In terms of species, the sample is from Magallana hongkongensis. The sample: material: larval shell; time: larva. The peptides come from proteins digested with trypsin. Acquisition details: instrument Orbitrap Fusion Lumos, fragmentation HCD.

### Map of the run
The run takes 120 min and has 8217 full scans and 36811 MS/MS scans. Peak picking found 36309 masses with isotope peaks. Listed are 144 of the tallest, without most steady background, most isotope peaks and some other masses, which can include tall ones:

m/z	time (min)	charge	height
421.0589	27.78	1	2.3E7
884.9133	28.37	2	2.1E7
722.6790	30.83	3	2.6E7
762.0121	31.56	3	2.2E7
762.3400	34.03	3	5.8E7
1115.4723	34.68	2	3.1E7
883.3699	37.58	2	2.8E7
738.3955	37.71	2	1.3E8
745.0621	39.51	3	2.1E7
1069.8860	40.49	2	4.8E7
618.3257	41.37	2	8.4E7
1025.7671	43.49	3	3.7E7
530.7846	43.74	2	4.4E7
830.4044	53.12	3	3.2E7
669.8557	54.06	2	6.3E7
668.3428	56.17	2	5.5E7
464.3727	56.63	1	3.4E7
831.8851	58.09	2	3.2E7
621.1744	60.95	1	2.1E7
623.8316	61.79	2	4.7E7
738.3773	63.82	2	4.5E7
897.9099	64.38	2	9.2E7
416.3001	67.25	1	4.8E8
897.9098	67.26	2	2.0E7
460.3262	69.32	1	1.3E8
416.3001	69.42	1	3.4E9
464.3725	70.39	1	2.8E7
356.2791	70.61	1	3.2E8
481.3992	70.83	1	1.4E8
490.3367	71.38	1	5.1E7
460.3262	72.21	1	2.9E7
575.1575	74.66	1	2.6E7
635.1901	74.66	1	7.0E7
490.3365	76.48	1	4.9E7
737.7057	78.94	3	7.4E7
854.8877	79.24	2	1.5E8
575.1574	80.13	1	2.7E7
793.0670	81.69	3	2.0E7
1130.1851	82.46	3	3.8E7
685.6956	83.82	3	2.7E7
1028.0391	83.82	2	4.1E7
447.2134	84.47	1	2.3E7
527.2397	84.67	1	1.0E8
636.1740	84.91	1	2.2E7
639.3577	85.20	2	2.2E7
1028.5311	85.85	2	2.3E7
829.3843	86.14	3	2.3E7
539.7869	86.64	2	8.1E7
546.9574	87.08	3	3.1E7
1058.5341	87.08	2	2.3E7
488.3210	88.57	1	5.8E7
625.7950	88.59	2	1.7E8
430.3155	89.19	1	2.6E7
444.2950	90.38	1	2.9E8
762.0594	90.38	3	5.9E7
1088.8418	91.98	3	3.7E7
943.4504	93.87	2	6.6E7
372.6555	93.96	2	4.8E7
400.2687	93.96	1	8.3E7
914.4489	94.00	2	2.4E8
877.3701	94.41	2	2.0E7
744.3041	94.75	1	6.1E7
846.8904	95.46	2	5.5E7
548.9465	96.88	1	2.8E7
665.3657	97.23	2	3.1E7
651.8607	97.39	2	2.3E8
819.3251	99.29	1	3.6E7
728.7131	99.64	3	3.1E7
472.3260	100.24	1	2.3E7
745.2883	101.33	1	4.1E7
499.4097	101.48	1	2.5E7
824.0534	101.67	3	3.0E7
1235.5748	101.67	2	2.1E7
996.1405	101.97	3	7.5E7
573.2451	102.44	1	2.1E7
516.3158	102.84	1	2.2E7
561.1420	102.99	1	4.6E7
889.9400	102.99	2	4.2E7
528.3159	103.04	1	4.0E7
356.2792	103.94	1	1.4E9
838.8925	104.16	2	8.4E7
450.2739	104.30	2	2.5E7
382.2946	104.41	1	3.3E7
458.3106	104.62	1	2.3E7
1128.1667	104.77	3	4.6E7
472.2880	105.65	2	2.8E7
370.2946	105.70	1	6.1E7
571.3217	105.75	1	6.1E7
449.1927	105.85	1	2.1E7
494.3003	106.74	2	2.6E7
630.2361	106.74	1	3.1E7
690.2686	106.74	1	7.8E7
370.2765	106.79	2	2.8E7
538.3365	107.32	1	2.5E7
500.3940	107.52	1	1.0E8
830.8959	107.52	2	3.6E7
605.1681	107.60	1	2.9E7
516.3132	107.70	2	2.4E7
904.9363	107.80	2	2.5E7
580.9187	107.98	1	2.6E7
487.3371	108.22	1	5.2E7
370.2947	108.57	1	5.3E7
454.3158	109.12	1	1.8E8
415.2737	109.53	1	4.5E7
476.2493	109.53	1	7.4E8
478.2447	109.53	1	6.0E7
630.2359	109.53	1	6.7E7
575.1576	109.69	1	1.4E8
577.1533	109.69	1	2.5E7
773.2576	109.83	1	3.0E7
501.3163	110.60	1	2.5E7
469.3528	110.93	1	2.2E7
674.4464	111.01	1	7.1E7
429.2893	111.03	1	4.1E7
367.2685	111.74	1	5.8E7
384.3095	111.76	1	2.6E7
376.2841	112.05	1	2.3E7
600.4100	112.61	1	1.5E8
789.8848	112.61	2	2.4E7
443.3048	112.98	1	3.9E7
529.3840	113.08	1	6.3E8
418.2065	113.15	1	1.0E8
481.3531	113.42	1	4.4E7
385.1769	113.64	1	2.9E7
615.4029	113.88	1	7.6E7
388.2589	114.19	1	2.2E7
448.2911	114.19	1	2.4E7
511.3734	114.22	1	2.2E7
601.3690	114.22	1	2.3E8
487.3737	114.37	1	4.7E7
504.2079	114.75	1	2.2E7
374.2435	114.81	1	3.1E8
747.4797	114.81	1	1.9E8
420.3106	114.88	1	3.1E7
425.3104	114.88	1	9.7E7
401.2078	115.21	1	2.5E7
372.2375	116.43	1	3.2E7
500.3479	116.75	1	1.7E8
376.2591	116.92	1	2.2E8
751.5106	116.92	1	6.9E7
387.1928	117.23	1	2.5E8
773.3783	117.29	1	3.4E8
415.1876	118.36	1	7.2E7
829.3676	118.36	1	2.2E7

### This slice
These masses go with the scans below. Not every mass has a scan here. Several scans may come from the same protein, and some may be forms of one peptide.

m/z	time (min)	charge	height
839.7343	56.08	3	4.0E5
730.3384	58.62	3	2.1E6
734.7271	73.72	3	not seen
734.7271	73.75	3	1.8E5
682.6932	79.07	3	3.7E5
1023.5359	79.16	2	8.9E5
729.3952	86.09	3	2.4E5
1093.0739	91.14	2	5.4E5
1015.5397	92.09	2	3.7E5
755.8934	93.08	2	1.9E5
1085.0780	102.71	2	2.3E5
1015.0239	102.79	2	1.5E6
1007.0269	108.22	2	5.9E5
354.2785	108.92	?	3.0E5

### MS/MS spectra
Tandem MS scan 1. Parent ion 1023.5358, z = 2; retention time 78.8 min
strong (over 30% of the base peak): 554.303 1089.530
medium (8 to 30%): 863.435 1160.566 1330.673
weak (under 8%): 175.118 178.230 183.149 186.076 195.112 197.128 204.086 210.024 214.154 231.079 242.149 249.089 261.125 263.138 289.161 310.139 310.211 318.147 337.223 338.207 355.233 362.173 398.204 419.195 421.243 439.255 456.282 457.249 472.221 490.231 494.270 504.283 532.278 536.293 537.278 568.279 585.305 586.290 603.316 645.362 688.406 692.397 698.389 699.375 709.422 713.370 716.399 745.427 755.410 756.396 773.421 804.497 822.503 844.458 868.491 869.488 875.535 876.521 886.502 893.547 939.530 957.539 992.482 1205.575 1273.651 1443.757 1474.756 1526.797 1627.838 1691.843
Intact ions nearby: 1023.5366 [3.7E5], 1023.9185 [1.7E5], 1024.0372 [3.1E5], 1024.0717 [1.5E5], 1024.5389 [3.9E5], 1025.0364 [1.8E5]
Fragment assignments:
- 175.118: y(1)
- 289.161: y(3)
- 457.249: y(5)
- 554.303: y(6)
- 863.435: y(9)
- 992.482: y(10)
- 1089.530: y(11)
- 1160.566: y(12)
- 1273.651: y(13)
- 1330.673: y(14)
- 1443.757: y(15)
- 1691.843: y(17)
- 242.149: b(2)
- 355.233: b(3)
- 456.282: b(4)
- 603.316: b(5)
- 716.399: b(6)
- 773.421: b(7)
- 886.502: b(8)
- 957.539: b(9)
- 537.278: y(6)-NH3
- 713.370: y(15)-H2O^2
- 1526.797: y(16)-CH4SO
- 1627.838: y(17)-CH4SO
- 337.223: b(3)-H2O
- 338.207: b(3)-NH3
- 439.255: b(4)-NH3
- 585.305: b(5)-H2O
- 586.290: b(5)-NH3
- 698.389: b(6)-H2O
- 699.375: b(6)-NH3
- 709.422: b(7)-CH4SO
- 755.410: b(7)-H2O
- 756.396: b(7)-NH3
- 822.503: b(8)-CH4SO
- 868.491: b(8)-H2O
- 893.547: b(9)-CH4SO
- 939.530: b(9)-H2O
- 1474.756: b(14)-H2O
- 214.154: a(2)
- 688.406: a(6)
- 745.427: a(7)
- 195.112: internal PP
- 231.079: internal TM[Oxidation]-H2O
- 249.089: internal TM[Oxidation]
- 261.125: internal M[Oxidation]L
- 310.139: internal PPD
- 318.147: internal M[Oxidation]LG
- 362.173: internal ITM[Oxidation]
- 419.195: internal TM[Oxidation]LG
- 869.488: b(8)-H2O iso1
Candidates:
1. QLITM[Oxidation]LGLAPEPPDPPAGGR: firm
Protein: Chitin-binding type-4 domain-containing protein (A0A8W8P0S3, Magallana gigas)

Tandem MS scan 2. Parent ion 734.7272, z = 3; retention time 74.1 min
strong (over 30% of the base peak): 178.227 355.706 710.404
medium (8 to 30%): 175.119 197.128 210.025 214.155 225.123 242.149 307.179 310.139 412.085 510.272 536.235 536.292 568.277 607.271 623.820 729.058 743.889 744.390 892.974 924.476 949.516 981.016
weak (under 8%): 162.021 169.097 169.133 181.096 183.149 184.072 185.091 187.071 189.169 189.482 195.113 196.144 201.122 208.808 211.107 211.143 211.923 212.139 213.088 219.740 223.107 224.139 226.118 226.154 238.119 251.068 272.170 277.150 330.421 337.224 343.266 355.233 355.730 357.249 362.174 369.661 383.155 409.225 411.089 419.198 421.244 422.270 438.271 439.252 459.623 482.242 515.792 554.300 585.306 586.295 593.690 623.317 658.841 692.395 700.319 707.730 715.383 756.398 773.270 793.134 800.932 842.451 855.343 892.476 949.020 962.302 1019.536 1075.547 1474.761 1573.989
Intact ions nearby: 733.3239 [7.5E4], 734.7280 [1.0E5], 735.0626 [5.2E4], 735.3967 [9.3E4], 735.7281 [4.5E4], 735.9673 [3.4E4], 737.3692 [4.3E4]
Against scan 1, the neutral mass is about 156.10 Da heavier. Shared peaks include that scan's b(2), b(3) and y(1). Moved by the same mass: scan 1's y(6) to 710.404 (y(7) here), y(9) to 1019.536 (y(10) here).
Fragment assignments:
- 175.119: y(1)
- 307.179: y(6)^2
- 710.404: y(7)
- 355.706: y(7)^2
- 1019.536: y(10)
- 510.272: y(10)^2
- 623.317: y(12)^2
- 658.841: y(13)^2
- 715.383: y(14)^2
- 743.889: y(15)^2
- 924.476: y(18)^2
- 981.016: y(19)^2
- 242.149: b(2)
- 355.233: b(3)
- 892.476: y(18)-CH4SO^2
- 949.020: y(19)-CH4SO^2
- 224.139: b(2)-H2O
- 225.123: b(2)-NH3
- 337.224: b(3)-H2O
- 438.271: b(4)-H2O
- 439.252: b(4)-NH3
- 585.306: b(5)-H2O
- 586.295: b(5)-NH3
- 756.398: b(7)-NH3
- 1474.761: b(14)-H2O
- 214.155: a(2)
- 729.058: precursor-NH3^3
- 169.097: internal AP
- 185.091: internal PD-CO
- 195.113: internal PP
- 213.088: internal PD
- 226.118: internal PAG
- 310.139: internal PPD
- 362.174: internal ITM[Oxidation]
- 419.198: internal TM[Oxidation]LG
- 536.235: internal PEPPD
- 536.292: internal PPAGGR
- 744.390: y(15)^2 iso1
- 892.974: y(18)-CH4SO^2 iso1
- 949.516: y(19)-CH4SO^2 iso1
Candidates:
1. QLITM[Oxidation]LGLAPEPPDPPAGGRR: firm
Protein: Chitin-binding type-4 domain-containing protein (A0A8W8P0S3, Magallana gigas)

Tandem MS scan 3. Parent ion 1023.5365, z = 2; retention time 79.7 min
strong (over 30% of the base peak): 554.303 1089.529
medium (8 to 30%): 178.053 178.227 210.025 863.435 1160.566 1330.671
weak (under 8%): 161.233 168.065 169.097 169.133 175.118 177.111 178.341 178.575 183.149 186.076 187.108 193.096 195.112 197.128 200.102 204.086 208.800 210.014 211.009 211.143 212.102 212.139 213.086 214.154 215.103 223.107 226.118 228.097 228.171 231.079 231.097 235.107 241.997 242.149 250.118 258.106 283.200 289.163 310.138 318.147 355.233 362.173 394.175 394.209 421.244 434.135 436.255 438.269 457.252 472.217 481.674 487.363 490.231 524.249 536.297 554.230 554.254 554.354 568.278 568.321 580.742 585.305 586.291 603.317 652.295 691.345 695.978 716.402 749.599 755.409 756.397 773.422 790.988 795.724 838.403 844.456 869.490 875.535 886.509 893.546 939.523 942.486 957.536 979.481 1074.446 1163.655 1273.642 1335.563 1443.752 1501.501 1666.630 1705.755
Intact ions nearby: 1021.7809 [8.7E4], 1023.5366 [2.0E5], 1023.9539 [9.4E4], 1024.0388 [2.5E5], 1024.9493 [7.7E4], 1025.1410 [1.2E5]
The same precursor as scan 1. Shared peaks include that scan's y(5), y(6), y(9), y(11), y(12), y(13), y(14) and y(15).
Fragment assignments:
- 175.118: y(1)
- 289.163: y(3)
- 457.252: y(5)
- 554.303: y(6)
- 863.435: y(9)
- 1089.529: y(11)
- 1160.566: y(12)
- 1273.642: y(13)
- 1330.671: y(14)
- 1443.752: y(15)
- 242.149: b(2)
- 355.233: b(3)
- 603.317: b(5)
- 716.402: b(6)
- 773.422: b(7)
- 886.509: b(8)
- 957.536: b(9)
- 652.295: y(7)-NH3
- 438.269: b(4)-H2O
- 585.305: b(5)-H2O
- 586.291: b(5)-NH3
- 755.409: b(7)-H2O
- 756.397: b(7)-NH3
- 893.546: b(9)-CH4SO
- 939.523: b(9)-H2O
- 214.154: a(2)
- 169.097: internal AP
- 195.112: internal PP
- 213.086: internal PD
- 226.118: internal PAG
- 310.138: internal PPD
- 318.147: internal M[Oxidation]LG
- 362.173: internal ITM[Oxidation]
Candidates:
1. QLITM[Oxidation]LGLAPEPPDPPAGGR: firm
Protein: Chitin-binding type-4 domain-containing protein (A0A8W8P0S3, Magallana gigas)

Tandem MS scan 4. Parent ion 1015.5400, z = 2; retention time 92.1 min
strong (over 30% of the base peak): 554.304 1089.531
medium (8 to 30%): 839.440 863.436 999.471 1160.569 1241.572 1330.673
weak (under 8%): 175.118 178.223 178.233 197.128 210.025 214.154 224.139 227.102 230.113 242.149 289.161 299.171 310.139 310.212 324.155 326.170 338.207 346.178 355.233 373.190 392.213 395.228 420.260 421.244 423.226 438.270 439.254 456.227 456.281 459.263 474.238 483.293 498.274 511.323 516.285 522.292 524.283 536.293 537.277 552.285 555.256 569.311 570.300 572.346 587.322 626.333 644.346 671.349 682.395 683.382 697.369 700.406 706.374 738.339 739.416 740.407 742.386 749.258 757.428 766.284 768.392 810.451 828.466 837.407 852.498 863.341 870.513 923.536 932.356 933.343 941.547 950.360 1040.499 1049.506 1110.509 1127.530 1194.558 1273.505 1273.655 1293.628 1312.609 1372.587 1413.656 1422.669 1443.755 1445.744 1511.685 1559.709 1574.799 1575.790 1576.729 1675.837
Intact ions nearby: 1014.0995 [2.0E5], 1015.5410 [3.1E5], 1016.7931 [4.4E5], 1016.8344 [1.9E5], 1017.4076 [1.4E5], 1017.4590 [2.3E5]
Against scan 1, the neutral mass is about 15.99 Da lighter. The peaks in common include scan 1's y(3), y(6), y(9), y(11), y(12), y(13), y(14) and y(15). Shifted by that mass: that scan's b(5) to 587.322, b(6) to 700.406, b(7) to 757.428, b(8) to 870.513, b(9) to 941.547.
Fragment assignments:
- 175.118: y(1)
- 289.161: y(3)
- 554.304: y(6)
- 863.436: y(9)
- 1089.531: y(11)
- 1160.569: y(12)
- 1273.655: y(13)
- 1330.673: y(14)
- 1443.755: y(15)
- 1574.799: y(16)
- 1675.837: y(17)
- 242.149: b(2)
- 355.233: b(3)
- 456.281: b(4)
- 587.322: b(5)
- 700.406: b(6)
- 757.428: b(7)
- 870.513: b(8)
- 941.547: b(9)
- 537.277: y(6)-NH3
- 224.139: b(2)-H2O
- 338.207: b(3)-NH3
- 438.270: b(4)-H2O
- 439.254: b(4)-NH3
- 569.311: b(5)-H2O
- 570.300: b(5)-NH3
- 682.395: b(6)-H2O
- 683.382: b(6)-NH3
- 739.416: b(7)-H2O
- 740.407: b(7)-NH3
- 852.498: b(8)-H2O
- 923.536: b(9)-H2O
- 214.154: a(2)
- 227.102: internal PE
- 310.139: internal PPD
- 324.155: internal PEP
- 346.178: internal ITM
- 459.263: internal LITM
- 1575.790: y(16) iso1
Candidates:
1. QLITMLGLAPEPPDPPAGGR: firm
Protein: Chitin-binding type-4 domain-containing protein (A0A8W8P0S3, Magallana gigas)

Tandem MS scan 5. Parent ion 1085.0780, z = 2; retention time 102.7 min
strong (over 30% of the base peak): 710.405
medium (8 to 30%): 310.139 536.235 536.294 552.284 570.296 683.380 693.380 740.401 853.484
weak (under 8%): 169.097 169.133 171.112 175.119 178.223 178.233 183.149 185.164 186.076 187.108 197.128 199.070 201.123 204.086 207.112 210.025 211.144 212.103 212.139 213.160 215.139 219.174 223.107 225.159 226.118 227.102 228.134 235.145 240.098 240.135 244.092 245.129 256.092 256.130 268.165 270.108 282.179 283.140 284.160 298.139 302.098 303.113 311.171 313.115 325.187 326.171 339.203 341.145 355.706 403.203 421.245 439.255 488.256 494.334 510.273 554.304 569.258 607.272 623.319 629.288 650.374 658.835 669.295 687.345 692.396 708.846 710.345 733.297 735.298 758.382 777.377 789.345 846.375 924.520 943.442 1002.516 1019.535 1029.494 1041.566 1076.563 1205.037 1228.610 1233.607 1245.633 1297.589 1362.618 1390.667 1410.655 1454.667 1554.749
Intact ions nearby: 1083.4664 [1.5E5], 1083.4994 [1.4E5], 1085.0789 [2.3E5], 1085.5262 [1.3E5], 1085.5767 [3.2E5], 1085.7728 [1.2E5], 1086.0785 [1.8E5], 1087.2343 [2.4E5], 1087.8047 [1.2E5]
Relative to scan 2, this peptide measures about 33.02 Da lighter. Recurring here: scan 2's y(1), y(7), y(10), y(10)^2, y(12)^2 and y(13)^2.
Fragment assignments:
- 175.119: y(1)
- 710.405: y(7)
- 1019.535: y(10)
- 510.273: y(10)^2
- 1245.633: y(12)
- 623.319: y(12)^2
- 658.835: y(13)^2
- 439.255: b(4)
- 570.296: b(5)
- 683.380: b(6)
- 740.401: b(7)
- 853.484: b(8)
- 924.520: b(9)
- 693.380: y(7)-NH3
- 1002.516: y(10)-NH3
- 1228.610: y(12)-NH3
- 207.112: b(2)-H2O
- 421.245: b(4)-H2O
- 552.284: b(5)-H2O
- 197.128: a(2)
- 1076.563: precursor-NH3^2
- 169.097: internal AP
- 171.112: internal LG
- 215.139: internal IT
- 226.118: internal PAG
- 227.102: internal PE
- 282.179: internal LAP
- 283.140: internal PAGG
- 298.139: internal APE
- 310.139: internal PPD
- 339.203: internal GLAP
- 403.203: internal TMLG
- 536.235: internal PEPPD
- 536.294: internal PPAGGR
Candidates:
1. [Gln->pyro-Glu]-QLITMLGLAPEPPDPPAGGRR: good
Protein: Chitin-binding type-4 domain-containing protein (A0A8W8P0S3, Magallana gigas)

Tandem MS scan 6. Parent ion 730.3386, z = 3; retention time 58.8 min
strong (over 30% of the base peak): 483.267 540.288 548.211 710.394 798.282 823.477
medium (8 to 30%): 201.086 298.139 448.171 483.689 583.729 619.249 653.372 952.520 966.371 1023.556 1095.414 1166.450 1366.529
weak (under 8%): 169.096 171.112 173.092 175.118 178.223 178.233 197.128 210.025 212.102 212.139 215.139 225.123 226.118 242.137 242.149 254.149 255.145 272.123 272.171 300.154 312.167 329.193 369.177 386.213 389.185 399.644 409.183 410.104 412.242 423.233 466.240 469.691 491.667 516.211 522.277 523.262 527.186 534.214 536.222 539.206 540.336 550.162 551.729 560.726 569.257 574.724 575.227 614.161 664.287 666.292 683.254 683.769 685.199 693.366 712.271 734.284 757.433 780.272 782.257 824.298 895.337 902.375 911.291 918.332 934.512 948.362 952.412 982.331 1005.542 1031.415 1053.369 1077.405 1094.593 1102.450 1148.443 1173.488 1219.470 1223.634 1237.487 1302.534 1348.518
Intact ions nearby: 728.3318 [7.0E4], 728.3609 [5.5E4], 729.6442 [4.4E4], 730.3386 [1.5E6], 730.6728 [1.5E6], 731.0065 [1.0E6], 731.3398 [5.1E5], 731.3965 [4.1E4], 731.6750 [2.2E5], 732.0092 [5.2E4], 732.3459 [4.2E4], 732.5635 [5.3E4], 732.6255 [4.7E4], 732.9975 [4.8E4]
Fragment assignments:
- 175.118: y(1)
- 272.171: y(2)
- 329.193: y(3)
- 386.213: y(4)
- 483.267: y(5)
- 242.137: y(5)^2
- 540.288: y(6)
- 653.372: y(7)
- 710.394: y(8)
- 823.477: y(9)
- 412.242: y(9)^2
- 952.520: y(10)
- 1023.556: y(11)
- 1094.593: y(12)
- 1223.634: y(13)
- 242.149: b(3)
- 536.222: b(5)
- 683.254: b(6)
- 798.282: b(7)
- 895.337: b(8)
- 966.371: b(9)
- 1095.414: b(10)
- 1166.450: b(11)
- 1237.487: b(12)
- 1366.529: b(13)
- 255.145: y(2)-NH3
- 312.167: y(3)-NH3
- 466.240: y(5)-NH3
- 523.262: y(6)-NH3
- 693.366: y(8)-NH3
- 934.512: y(10)-H2O
- 1005.542: y(11)-H2O
- 734.284: b(7)-CH4SO
- 780.272: b(7)-H2O
- 902.375: b(9)-CH4SO
- 948.362: b(9)-H2O
- 1031.415: b(10)-CH4SO
- 1077.405: b(10)-H2O
- 1102.450: b(11)-CH4SO
- 1148.443: b(11)-H2O
- 1173.488: b(12)-CH4SO
- 1219.470: b(12)-H2O
- 1302.534: b(13)-CH4SO
- 1348.518: b(13)-H2O
- 169.096: internal PA
- 171.112: internal LG
- 173.092: internal AE-CO
- 201.086: internal AE
- 212.102: internal GPG
- 272.123: internal AEA
- 298.139: internal PAE
- 300.154: internal ELG
- 369.177: internal PAEA
- 569.257: internal PAEAAE
Candidates:
1. LAGMM[Dioxidation]M[Oxidation]DPAEAAELGLGPGGPR: tentative
2. LAGM[Dioxidation]MM[Oxidation]DPAEAAELGLGPGGPR: speculative
The doubt is over which residue is modified.
Protein: Chitin-binding type-4 domain-containing protein (A0A8W8P0S3, Magallana gigas)

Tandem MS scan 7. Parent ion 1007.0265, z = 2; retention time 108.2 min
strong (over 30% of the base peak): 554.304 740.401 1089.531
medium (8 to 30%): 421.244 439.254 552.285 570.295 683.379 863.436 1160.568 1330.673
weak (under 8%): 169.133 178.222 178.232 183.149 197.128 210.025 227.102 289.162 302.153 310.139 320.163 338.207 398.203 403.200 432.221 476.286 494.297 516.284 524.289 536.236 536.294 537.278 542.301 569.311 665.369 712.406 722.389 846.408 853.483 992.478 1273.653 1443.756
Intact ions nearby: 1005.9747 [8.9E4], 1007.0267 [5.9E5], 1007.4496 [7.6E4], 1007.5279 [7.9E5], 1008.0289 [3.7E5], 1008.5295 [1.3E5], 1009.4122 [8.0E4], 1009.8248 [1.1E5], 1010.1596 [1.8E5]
Compared with scan 4, the neutral mass is about 17.03 Da lighter. The peaks in common include scan 4's y(3), y(6), y(9), y(11), y(12), y(13), y(14) and y(15). Shifted by that mass: that scan's b(3) to 338.207, b(4) to 439.254, b(5) to 570.295, b(6) to 683.379, b(7) to 740.401.
Fragment assignments:
- 289.162: y(3)
- 554.304: y(6)
- 863.436: y(9)
- 992.478: y(10)
- 1089.531: y(11)
- 1160.568: y(12)
- 1273.653: y(13)
- 1330.673: y(14)
- 1443.756: y(15)
- 722.389: y(15)^2
- 338.207: b(3)
- 439.254: b(4)
- 570.295: b(5)
- 683.379: b(6)
- 740.401: b(7)
- 853.483: b(8)
- 537.278: y(6)-NH3
- 846.408: y(9)-NH3
- 421.244: b(4)-H2O
- 552.285: b(5)-H2O
- 665.369: b(6)-H2O
- 197.128: a(2)
- 542.301: a(5)
- 712.406: a(7)
- 227.102: internal PE
- 302.153: internal MLG
- 310.139: internal PPD
- 403.200: internal TMLG
- 536.236: internal PEPPD
Candidates:
1. [Gln->pyro-Glu]-QLITMLGLAPEPPDPPAGGR: firm
Protein: Chitin-binding type-4 domain-containing protein (A0A8W8P0S3, Magallana gigas)

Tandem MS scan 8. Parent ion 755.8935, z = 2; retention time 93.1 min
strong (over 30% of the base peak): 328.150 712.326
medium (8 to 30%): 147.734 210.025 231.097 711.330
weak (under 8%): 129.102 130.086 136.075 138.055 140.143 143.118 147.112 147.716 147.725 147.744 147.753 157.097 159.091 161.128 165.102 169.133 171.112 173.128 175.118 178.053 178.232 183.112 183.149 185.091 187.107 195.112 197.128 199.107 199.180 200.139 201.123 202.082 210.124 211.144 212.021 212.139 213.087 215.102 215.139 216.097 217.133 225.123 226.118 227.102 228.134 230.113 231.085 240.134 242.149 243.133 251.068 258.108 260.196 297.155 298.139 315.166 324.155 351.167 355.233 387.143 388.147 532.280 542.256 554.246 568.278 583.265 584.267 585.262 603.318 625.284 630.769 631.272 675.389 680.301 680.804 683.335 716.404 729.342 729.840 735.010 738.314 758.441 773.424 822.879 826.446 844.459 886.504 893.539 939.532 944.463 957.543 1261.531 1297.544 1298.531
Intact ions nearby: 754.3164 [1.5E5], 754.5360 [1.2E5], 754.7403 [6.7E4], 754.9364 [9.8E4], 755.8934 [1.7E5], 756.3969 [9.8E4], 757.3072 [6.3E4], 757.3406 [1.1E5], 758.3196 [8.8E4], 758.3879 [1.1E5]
Compared with scan 1, the neutral mass is about 535.28 Da lighter. The peaks in common include scan 1's b(2), b(3), b(5), b(6), b(7), b(8) and b(9). Shifted by that mass: scan 1's y(9) to 328.150 (y(3) here), y(11) to 554.246 (y(5) here), y(12) to 625.284 (y(6) here).
Fragment assignments:
- 231.097: y(2)
- 328.150: y(3)
- 554.246: y(5)
- 625.284: y(6)
- 242.149: b(2)
- 355.233: b(3)
- 603.318: b(5)
- 716.404: b(6)
- 773.424: b(7)
- 886.504: b(8)
- 957.543: b(9)
- 213.087: y(2)-H2O
- 225.123: b(2)-NH3
- 893.539: b(9)-CH4SO
- 939.532: b(9)-H2O
- 298.139: internal APE
- 324.155: internal PEP
Candidates:
1. QLITM[Oxidation]LGLAPEPPD: good
2. LQITM[Oxidation]LGLAPEPPD: speculative
The peaks leave doubt about the order of one residue pair.
Protein: Chitin-binding type-4 domain-containing protein (A0A8W8P0S3, Magallana gigas)

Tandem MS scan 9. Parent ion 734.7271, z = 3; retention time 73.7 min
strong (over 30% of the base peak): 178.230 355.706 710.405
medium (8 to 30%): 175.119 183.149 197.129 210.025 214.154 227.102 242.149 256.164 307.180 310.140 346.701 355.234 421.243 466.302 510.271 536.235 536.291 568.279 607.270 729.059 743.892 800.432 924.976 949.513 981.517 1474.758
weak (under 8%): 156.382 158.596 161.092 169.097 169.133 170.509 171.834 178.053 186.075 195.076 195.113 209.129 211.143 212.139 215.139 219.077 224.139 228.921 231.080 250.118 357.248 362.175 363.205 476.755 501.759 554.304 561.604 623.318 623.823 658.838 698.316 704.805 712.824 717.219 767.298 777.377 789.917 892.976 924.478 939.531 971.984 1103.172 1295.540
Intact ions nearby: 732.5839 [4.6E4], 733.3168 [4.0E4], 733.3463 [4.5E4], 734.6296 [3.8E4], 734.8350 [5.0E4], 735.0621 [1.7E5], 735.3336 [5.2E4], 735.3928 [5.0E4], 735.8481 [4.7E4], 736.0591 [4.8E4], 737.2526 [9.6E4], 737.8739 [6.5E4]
Same precursor as scan 2 and at about the same time. Recurring here: that scan's y(6)^2, y(7), y(7)^2, y(10)^2, y(12)^2, y(13)^2, y(15)^2 and y(18)^2.
Fragment assignments:
- 175.119: y(1)
- 307.180: y(6)^2
- 710.405: y(7)
- 355.706: y(7)^2
- 510.271: y(10)^2
- 623.318: y(12)^2
- 658.838: y(13)^2
- 743.892: y(15)^2
- 800.432: y(16)^2
- 924.478: y(18)^2
- 242.149: b(2)
- 355.234: b(3)
- 501.759: y(10)-NH3^2
- 224.139: b(2)-H2O
- 939.531: b(9)-H2O
- 1474.758: b(14)-H2O
- 214.154: a(2)
- 729.059: precursor-NH3^3
- 169.097: internal AP
- 195.113: internal PP
- 197.129: internal IT-H2O
- 215.139: internal IT
- 227.102: internal PE
- 310.140: internal PPD
- 362.175: internal ITM[Oxidation]
- 536.235: internal PEPPD
- 536.291: internal PPAGGR
- 623.823: y(12)^2 iso1
- 924.976: y(18)^2 iso1
Candidates:
1. QLITM[Oxidation]LGLAPEPPDPPAGGRR: firm
Protein: Chitin-binding type-4 domain-containing protein (A0A8W8P0S3, Magallana gigas)

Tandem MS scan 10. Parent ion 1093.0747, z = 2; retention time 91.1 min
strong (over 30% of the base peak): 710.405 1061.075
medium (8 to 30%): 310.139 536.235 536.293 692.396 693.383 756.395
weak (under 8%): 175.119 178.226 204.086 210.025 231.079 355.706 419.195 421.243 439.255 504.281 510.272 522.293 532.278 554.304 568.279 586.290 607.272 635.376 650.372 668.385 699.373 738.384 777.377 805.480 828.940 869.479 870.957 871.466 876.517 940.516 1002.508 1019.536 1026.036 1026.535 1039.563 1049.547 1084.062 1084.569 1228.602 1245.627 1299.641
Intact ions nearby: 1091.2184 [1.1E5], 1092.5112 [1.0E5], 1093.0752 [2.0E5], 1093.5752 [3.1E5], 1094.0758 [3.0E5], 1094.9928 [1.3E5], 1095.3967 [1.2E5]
Relative to scan 5, the neutral mass is about 15.99 Da heavier. Shared peaks include that scan's b(4), y(1), y(7), y(10), y(10)^2 and y(12). Shifted by that mass: scan 5's b(5) to 586.290, b(6) to 699.373, b(7) to 756.395, b(8) to 869.479, b(9) to 940.516.
Fragment assignments:
- 175.119: y(1)
- 710.405: y(7)
- 1019.536: y(10)
- 510.272: y(10)^2
- 1245.627: y(12)
- 439.255: b(4)
- 586.290: b(5)
- 699.373: b(6)
- 756.395: b(7)
- 869.479: b(8)
- 940.516: b(9)
- 693.383: y(7)-NH3
- 1002.508: y(10)-NH3
- 1228.602: y(12)-NH3
- 1299.641: y(13)-NH3
- 421.243: b(4)-H2O
- 522.293: b(5)-CH4SO
- 568.279: b(5)-H2O
- 635.376: b(6)-CH4SO
- 692.396: b(7)-CH4SO
- 738.384: b(7)-H2O
- 805.480: b(8)-CH4SO
- 876.517: b(9)-CH4SO
- 1061.075: precursor-CH4SO^2
- 1084.062: precursor-H2O^2
- 1084.569: precursor-NH3^2
- 310.139: internal PPD
- 419.195: internal TM[Oxidation]LG
- 536.235: internal PEPPD
- 536.293: internal PPAGGR
Candidates:
1. [Gln->pyro-Glu]-QLITM[Oxidation]LGLAPEPPDPPAGGRR: good
Protein: Chitin-binding type-4 domain-containing protein (A0A8W8P0S3, Magallana gigas)

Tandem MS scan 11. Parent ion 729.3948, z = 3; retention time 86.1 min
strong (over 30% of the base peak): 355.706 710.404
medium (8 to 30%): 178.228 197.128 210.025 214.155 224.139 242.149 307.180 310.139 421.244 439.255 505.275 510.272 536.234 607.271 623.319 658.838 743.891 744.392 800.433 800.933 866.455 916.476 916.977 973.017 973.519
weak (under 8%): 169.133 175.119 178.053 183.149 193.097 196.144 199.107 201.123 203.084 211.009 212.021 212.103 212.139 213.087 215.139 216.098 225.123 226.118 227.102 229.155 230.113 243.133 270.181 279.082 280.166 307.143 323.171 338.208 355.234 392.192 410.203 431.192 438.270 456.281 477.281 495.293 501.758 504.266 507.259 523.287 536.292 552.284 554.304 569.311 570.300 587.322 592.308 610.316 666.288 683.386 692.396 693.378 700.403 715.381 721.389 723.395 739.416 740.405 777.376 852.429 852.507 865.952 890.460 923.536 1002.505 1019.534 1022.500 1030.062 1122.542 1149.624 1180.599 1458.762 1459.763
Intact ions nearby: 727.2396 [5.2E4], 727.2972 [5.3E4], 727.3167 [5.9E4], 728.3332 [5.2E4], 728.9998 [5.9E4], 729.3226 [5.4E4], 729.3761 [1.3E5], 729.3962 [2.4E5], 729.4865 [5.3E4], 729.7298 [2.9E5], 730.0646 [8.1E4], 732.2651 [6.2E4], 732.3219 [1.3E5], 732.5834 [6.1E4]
Relative to scan 9, this peptide measures about 16.00 Da lighter. Recurring here: that scan's y(6)^2, y(7), y(7)^2, y(10)^2, y(12)^2, y(13)^2, y(15)^2 and y(16)^2. Shifted by that mass, divided by the ion's charge: scan 9's y(18)^2 to 916.476.
Fragment assignments:
- 175.119: y(1)
- 307.180: y(6)^2
- 710.404: y(7)
- 355.706: y(7)^2
- 1019.534: y(10)
- 510.272: y(10)^2
- 623.319: y(12)^2
- 658.838: y(13)^2
- 715.381: y(14)^2
- 743.891: y(15)^2
- 800.433: y(16)^2
- 865.952: y(17)^2
- 916.476: y(18)^2
- 973.017: y(19)^2
- 242.149: b(2)
- 355.234: b(3)
- 456.281: b(4)
- 587.322: b(5)
- 700.403: b(6)
- 693.378: y(7)-NH3
- 1002.505: y(10)-NH3
- 501.758: y(10)-NH3^2
- 224.139: b(2)-H2O
- 225.123: b(2)-NH3
- 338.208: b(3)-NH3
- 438.270: b(4)-H2O
- 439.255: b(4)-NH3
- 569.311: b(5)-H2O
- 570.300: b(5)-NH3
- 739.416: b(7)-H2O
- 740.405: b(7)-NH3
- 852.507: b(8)-H2O
- 923.536: b(9)-H2O
- 1149.624: b(11)-H2O
- 1458.762: b(14)-H2O
- 214.155: a(2)
- 723.395: precursor-H2O^3
- 197.128: internal IT-H2O
- 199.107: internal PE-CO
- 213.087: internal PD
- 215.139: internal IT
- 226.118: internal PAG
- 227.102: internal PE
- 310.139: internal PPD
- 323.171: internal PPAG
- 536.234: internal PEPPD
- 536.292: internal PPAGGR
- 744.392: y(15)^2 iso1
- 800.933: y(16)^2 iso1
- 866.455: y(17)^2 iso1
- 916.977: y(18)^2 iso1
- 973.519: y(19)^2 iso1
- 1459.763: b(14)-H2O iso1
Candidates:
1. QLITMLGLAPEPPDPPAGGRR: firm
Protein: Chitin-binding type-4 domain-containing protein (A0A8W8P0S3, Magallana gigas)

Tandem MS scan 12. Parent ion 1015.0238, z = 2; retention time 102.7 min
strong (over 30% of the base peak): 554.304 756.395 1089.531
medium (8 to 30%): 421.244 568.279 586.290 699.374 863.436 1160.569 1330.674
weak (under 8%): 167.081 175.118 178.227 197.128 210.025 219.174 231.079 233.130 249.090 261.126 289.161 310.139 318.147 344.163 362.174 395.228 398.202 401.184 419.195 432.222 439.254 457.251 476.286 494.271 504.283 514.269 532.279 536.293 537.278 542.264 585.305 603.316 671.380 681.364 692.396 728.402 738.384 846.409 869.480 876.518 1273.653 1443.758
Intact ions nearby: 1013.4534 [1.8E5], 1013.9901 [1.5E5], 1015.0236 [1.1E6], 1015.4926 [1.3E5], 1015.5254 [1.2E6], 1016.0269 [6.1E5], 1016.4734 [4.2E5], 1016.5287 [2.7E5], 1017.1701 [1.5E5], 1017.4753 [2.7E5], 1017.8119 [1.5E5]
Against scan 7, this peptide measures about 15.99 Da heavier. The peaks in common include scan 7's y(3), y(6), y(9), y(11), y(12), y(13), y(14) and y(15). Shifted by that mass: scan 7's b(5) to 586.290, b(6) to 699.374, b(7) to 756.395, b(8) to 869.480.
Fragment assignments:
- 175.118: y(1)
- 289.161: y(3)
- 457.251: y(5)
- 554.304: y(6)
- 863.436: y(9)
- 1089.531: y(11)
- 1160.569: y(12)
- 1273.653: y(13)
- 1330.674: y(14)
- 1443.758: y(15)
- 439.254: b(4)
- 586.290: b(5)
- 699.374: b(6)
- 756.395: b(7)
- 869.480: b(8)
- 537.278: y(6)-NH3
- 421.244: b(4)-H2O
- 568.279: b(5)-H2O
- 681.364: b(6)-H2O
- 692.396: b(7)-CH4SO
- 738.384: b(7)-H2O
- 876.518: b(9)-CH4SO
- 197.128: a(2)
- 671.380: a(6)
- 728.402: a(7)
- 231.079: internal TM[Oxidation]-H2O
- 233.130: internal M[Oxidation]L-CO
- 249.090: internal TM[Oxidation]
- 261.126: internal M[Oxidation]L
- 310.139: internal PPD
- 318.147: internal M[Oxidation]LG
- 344.163: internal ITM[Oxidation]-H2O
- 362.174: internal ITM[Oxidation]
- 419.195: internal TM[Oxidation]LG
Candidates:
1. [Gln->pyro-Glu]-QLITM[Oxidation]LGLAPEPPDPPAGGR: firm
Protein: Chitin-binding type-4 domain-containing protein (A0A8W8P0S3, Magallana gigas)

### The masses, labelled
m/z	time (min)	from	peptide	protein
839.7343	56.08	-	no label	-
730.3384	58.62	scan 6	LAGMM[Dioxidation]M[Oxidation]DPAEAAELGLGPGGPR (site uncertain)	Chitin-binding type-4 domain-containing protein (A0A8W8P0S3)
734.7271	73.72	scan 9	QLITM[Oxidation]LGLAPEPPDPPAGGRR	Chitin-binding type-4 domain-containing protein (A0A8W8P0S3)
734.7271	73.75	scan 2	QLITM[Oxidation]LGLAPEPPDPPAGGRR	Chitin-binding type-4 domain-containing protein (A0A8W8P0S3)
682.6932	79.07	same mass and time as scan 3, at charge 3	QLITM[Oxidation]LGLAPEPPDPPAGGR	Chitin-binding type-4 domain-containing protein (A0A8W8P0S3)
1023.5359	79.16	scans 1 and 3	QLITM[Oxidation]LGLAPEPPDPPAGGR	Chitin-binding type-4 domain-containing protein (A0A8W8P0S3)
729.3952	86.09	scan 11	QLITMLGLAPEPPDPPAGGRR	Chitin-binding type-4 domain-containing protein (A0A8W8P0S3)
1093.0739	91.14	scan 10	[Gln->pyro-Glu]-QLITM[Oxidation]LGLAPEPPDPPAGGRR	Chitin-binding type-4 domain-containing protein (A0A8W8P0S3)
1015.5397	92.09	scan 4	QLITMLGLAPEPPDPPAGGR	Chitin-binding type-4 domain-containing protein (A0A8W8P0S3)
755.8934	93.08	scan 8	QLITM[Oxidation]LGLAPEPPD	Chitin-binding type-4 domain-containing protein (A0A8W8P0S3)
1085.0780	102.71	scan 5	[Gln->pyro-Glu]-QLITMLGLAPEPPDPPAGGRR	Chitin-binding type-4 domain-containing protein (A0A8W8P0S3)
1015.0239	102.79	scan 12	[Gln->pyro-Glu]-QLITM[Oxidation]LGLAPEPPDPPAGGR	Chitin-binding type-4 domain-containing protein (A0A8W8P0S3)
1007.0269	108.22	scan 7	[Gln->pyro-Glu]-QLITMLGLAPEPPDPPAGGR	Chitin-binding type-4 domain-containing protein (A0A8W8P0S3)
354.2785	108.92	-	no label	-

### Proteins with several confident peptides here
- Scans 1, 2, 3, 4, 5, 6, 7, 8, 9, 10, 11 and 12: 4 peptides of Chitin-binding type-4 domain-containing protein (A0A8W8P0S3, Magallana gigas). These scans cover residues 2487-2507 and 2646-2667 of its 2699 residues.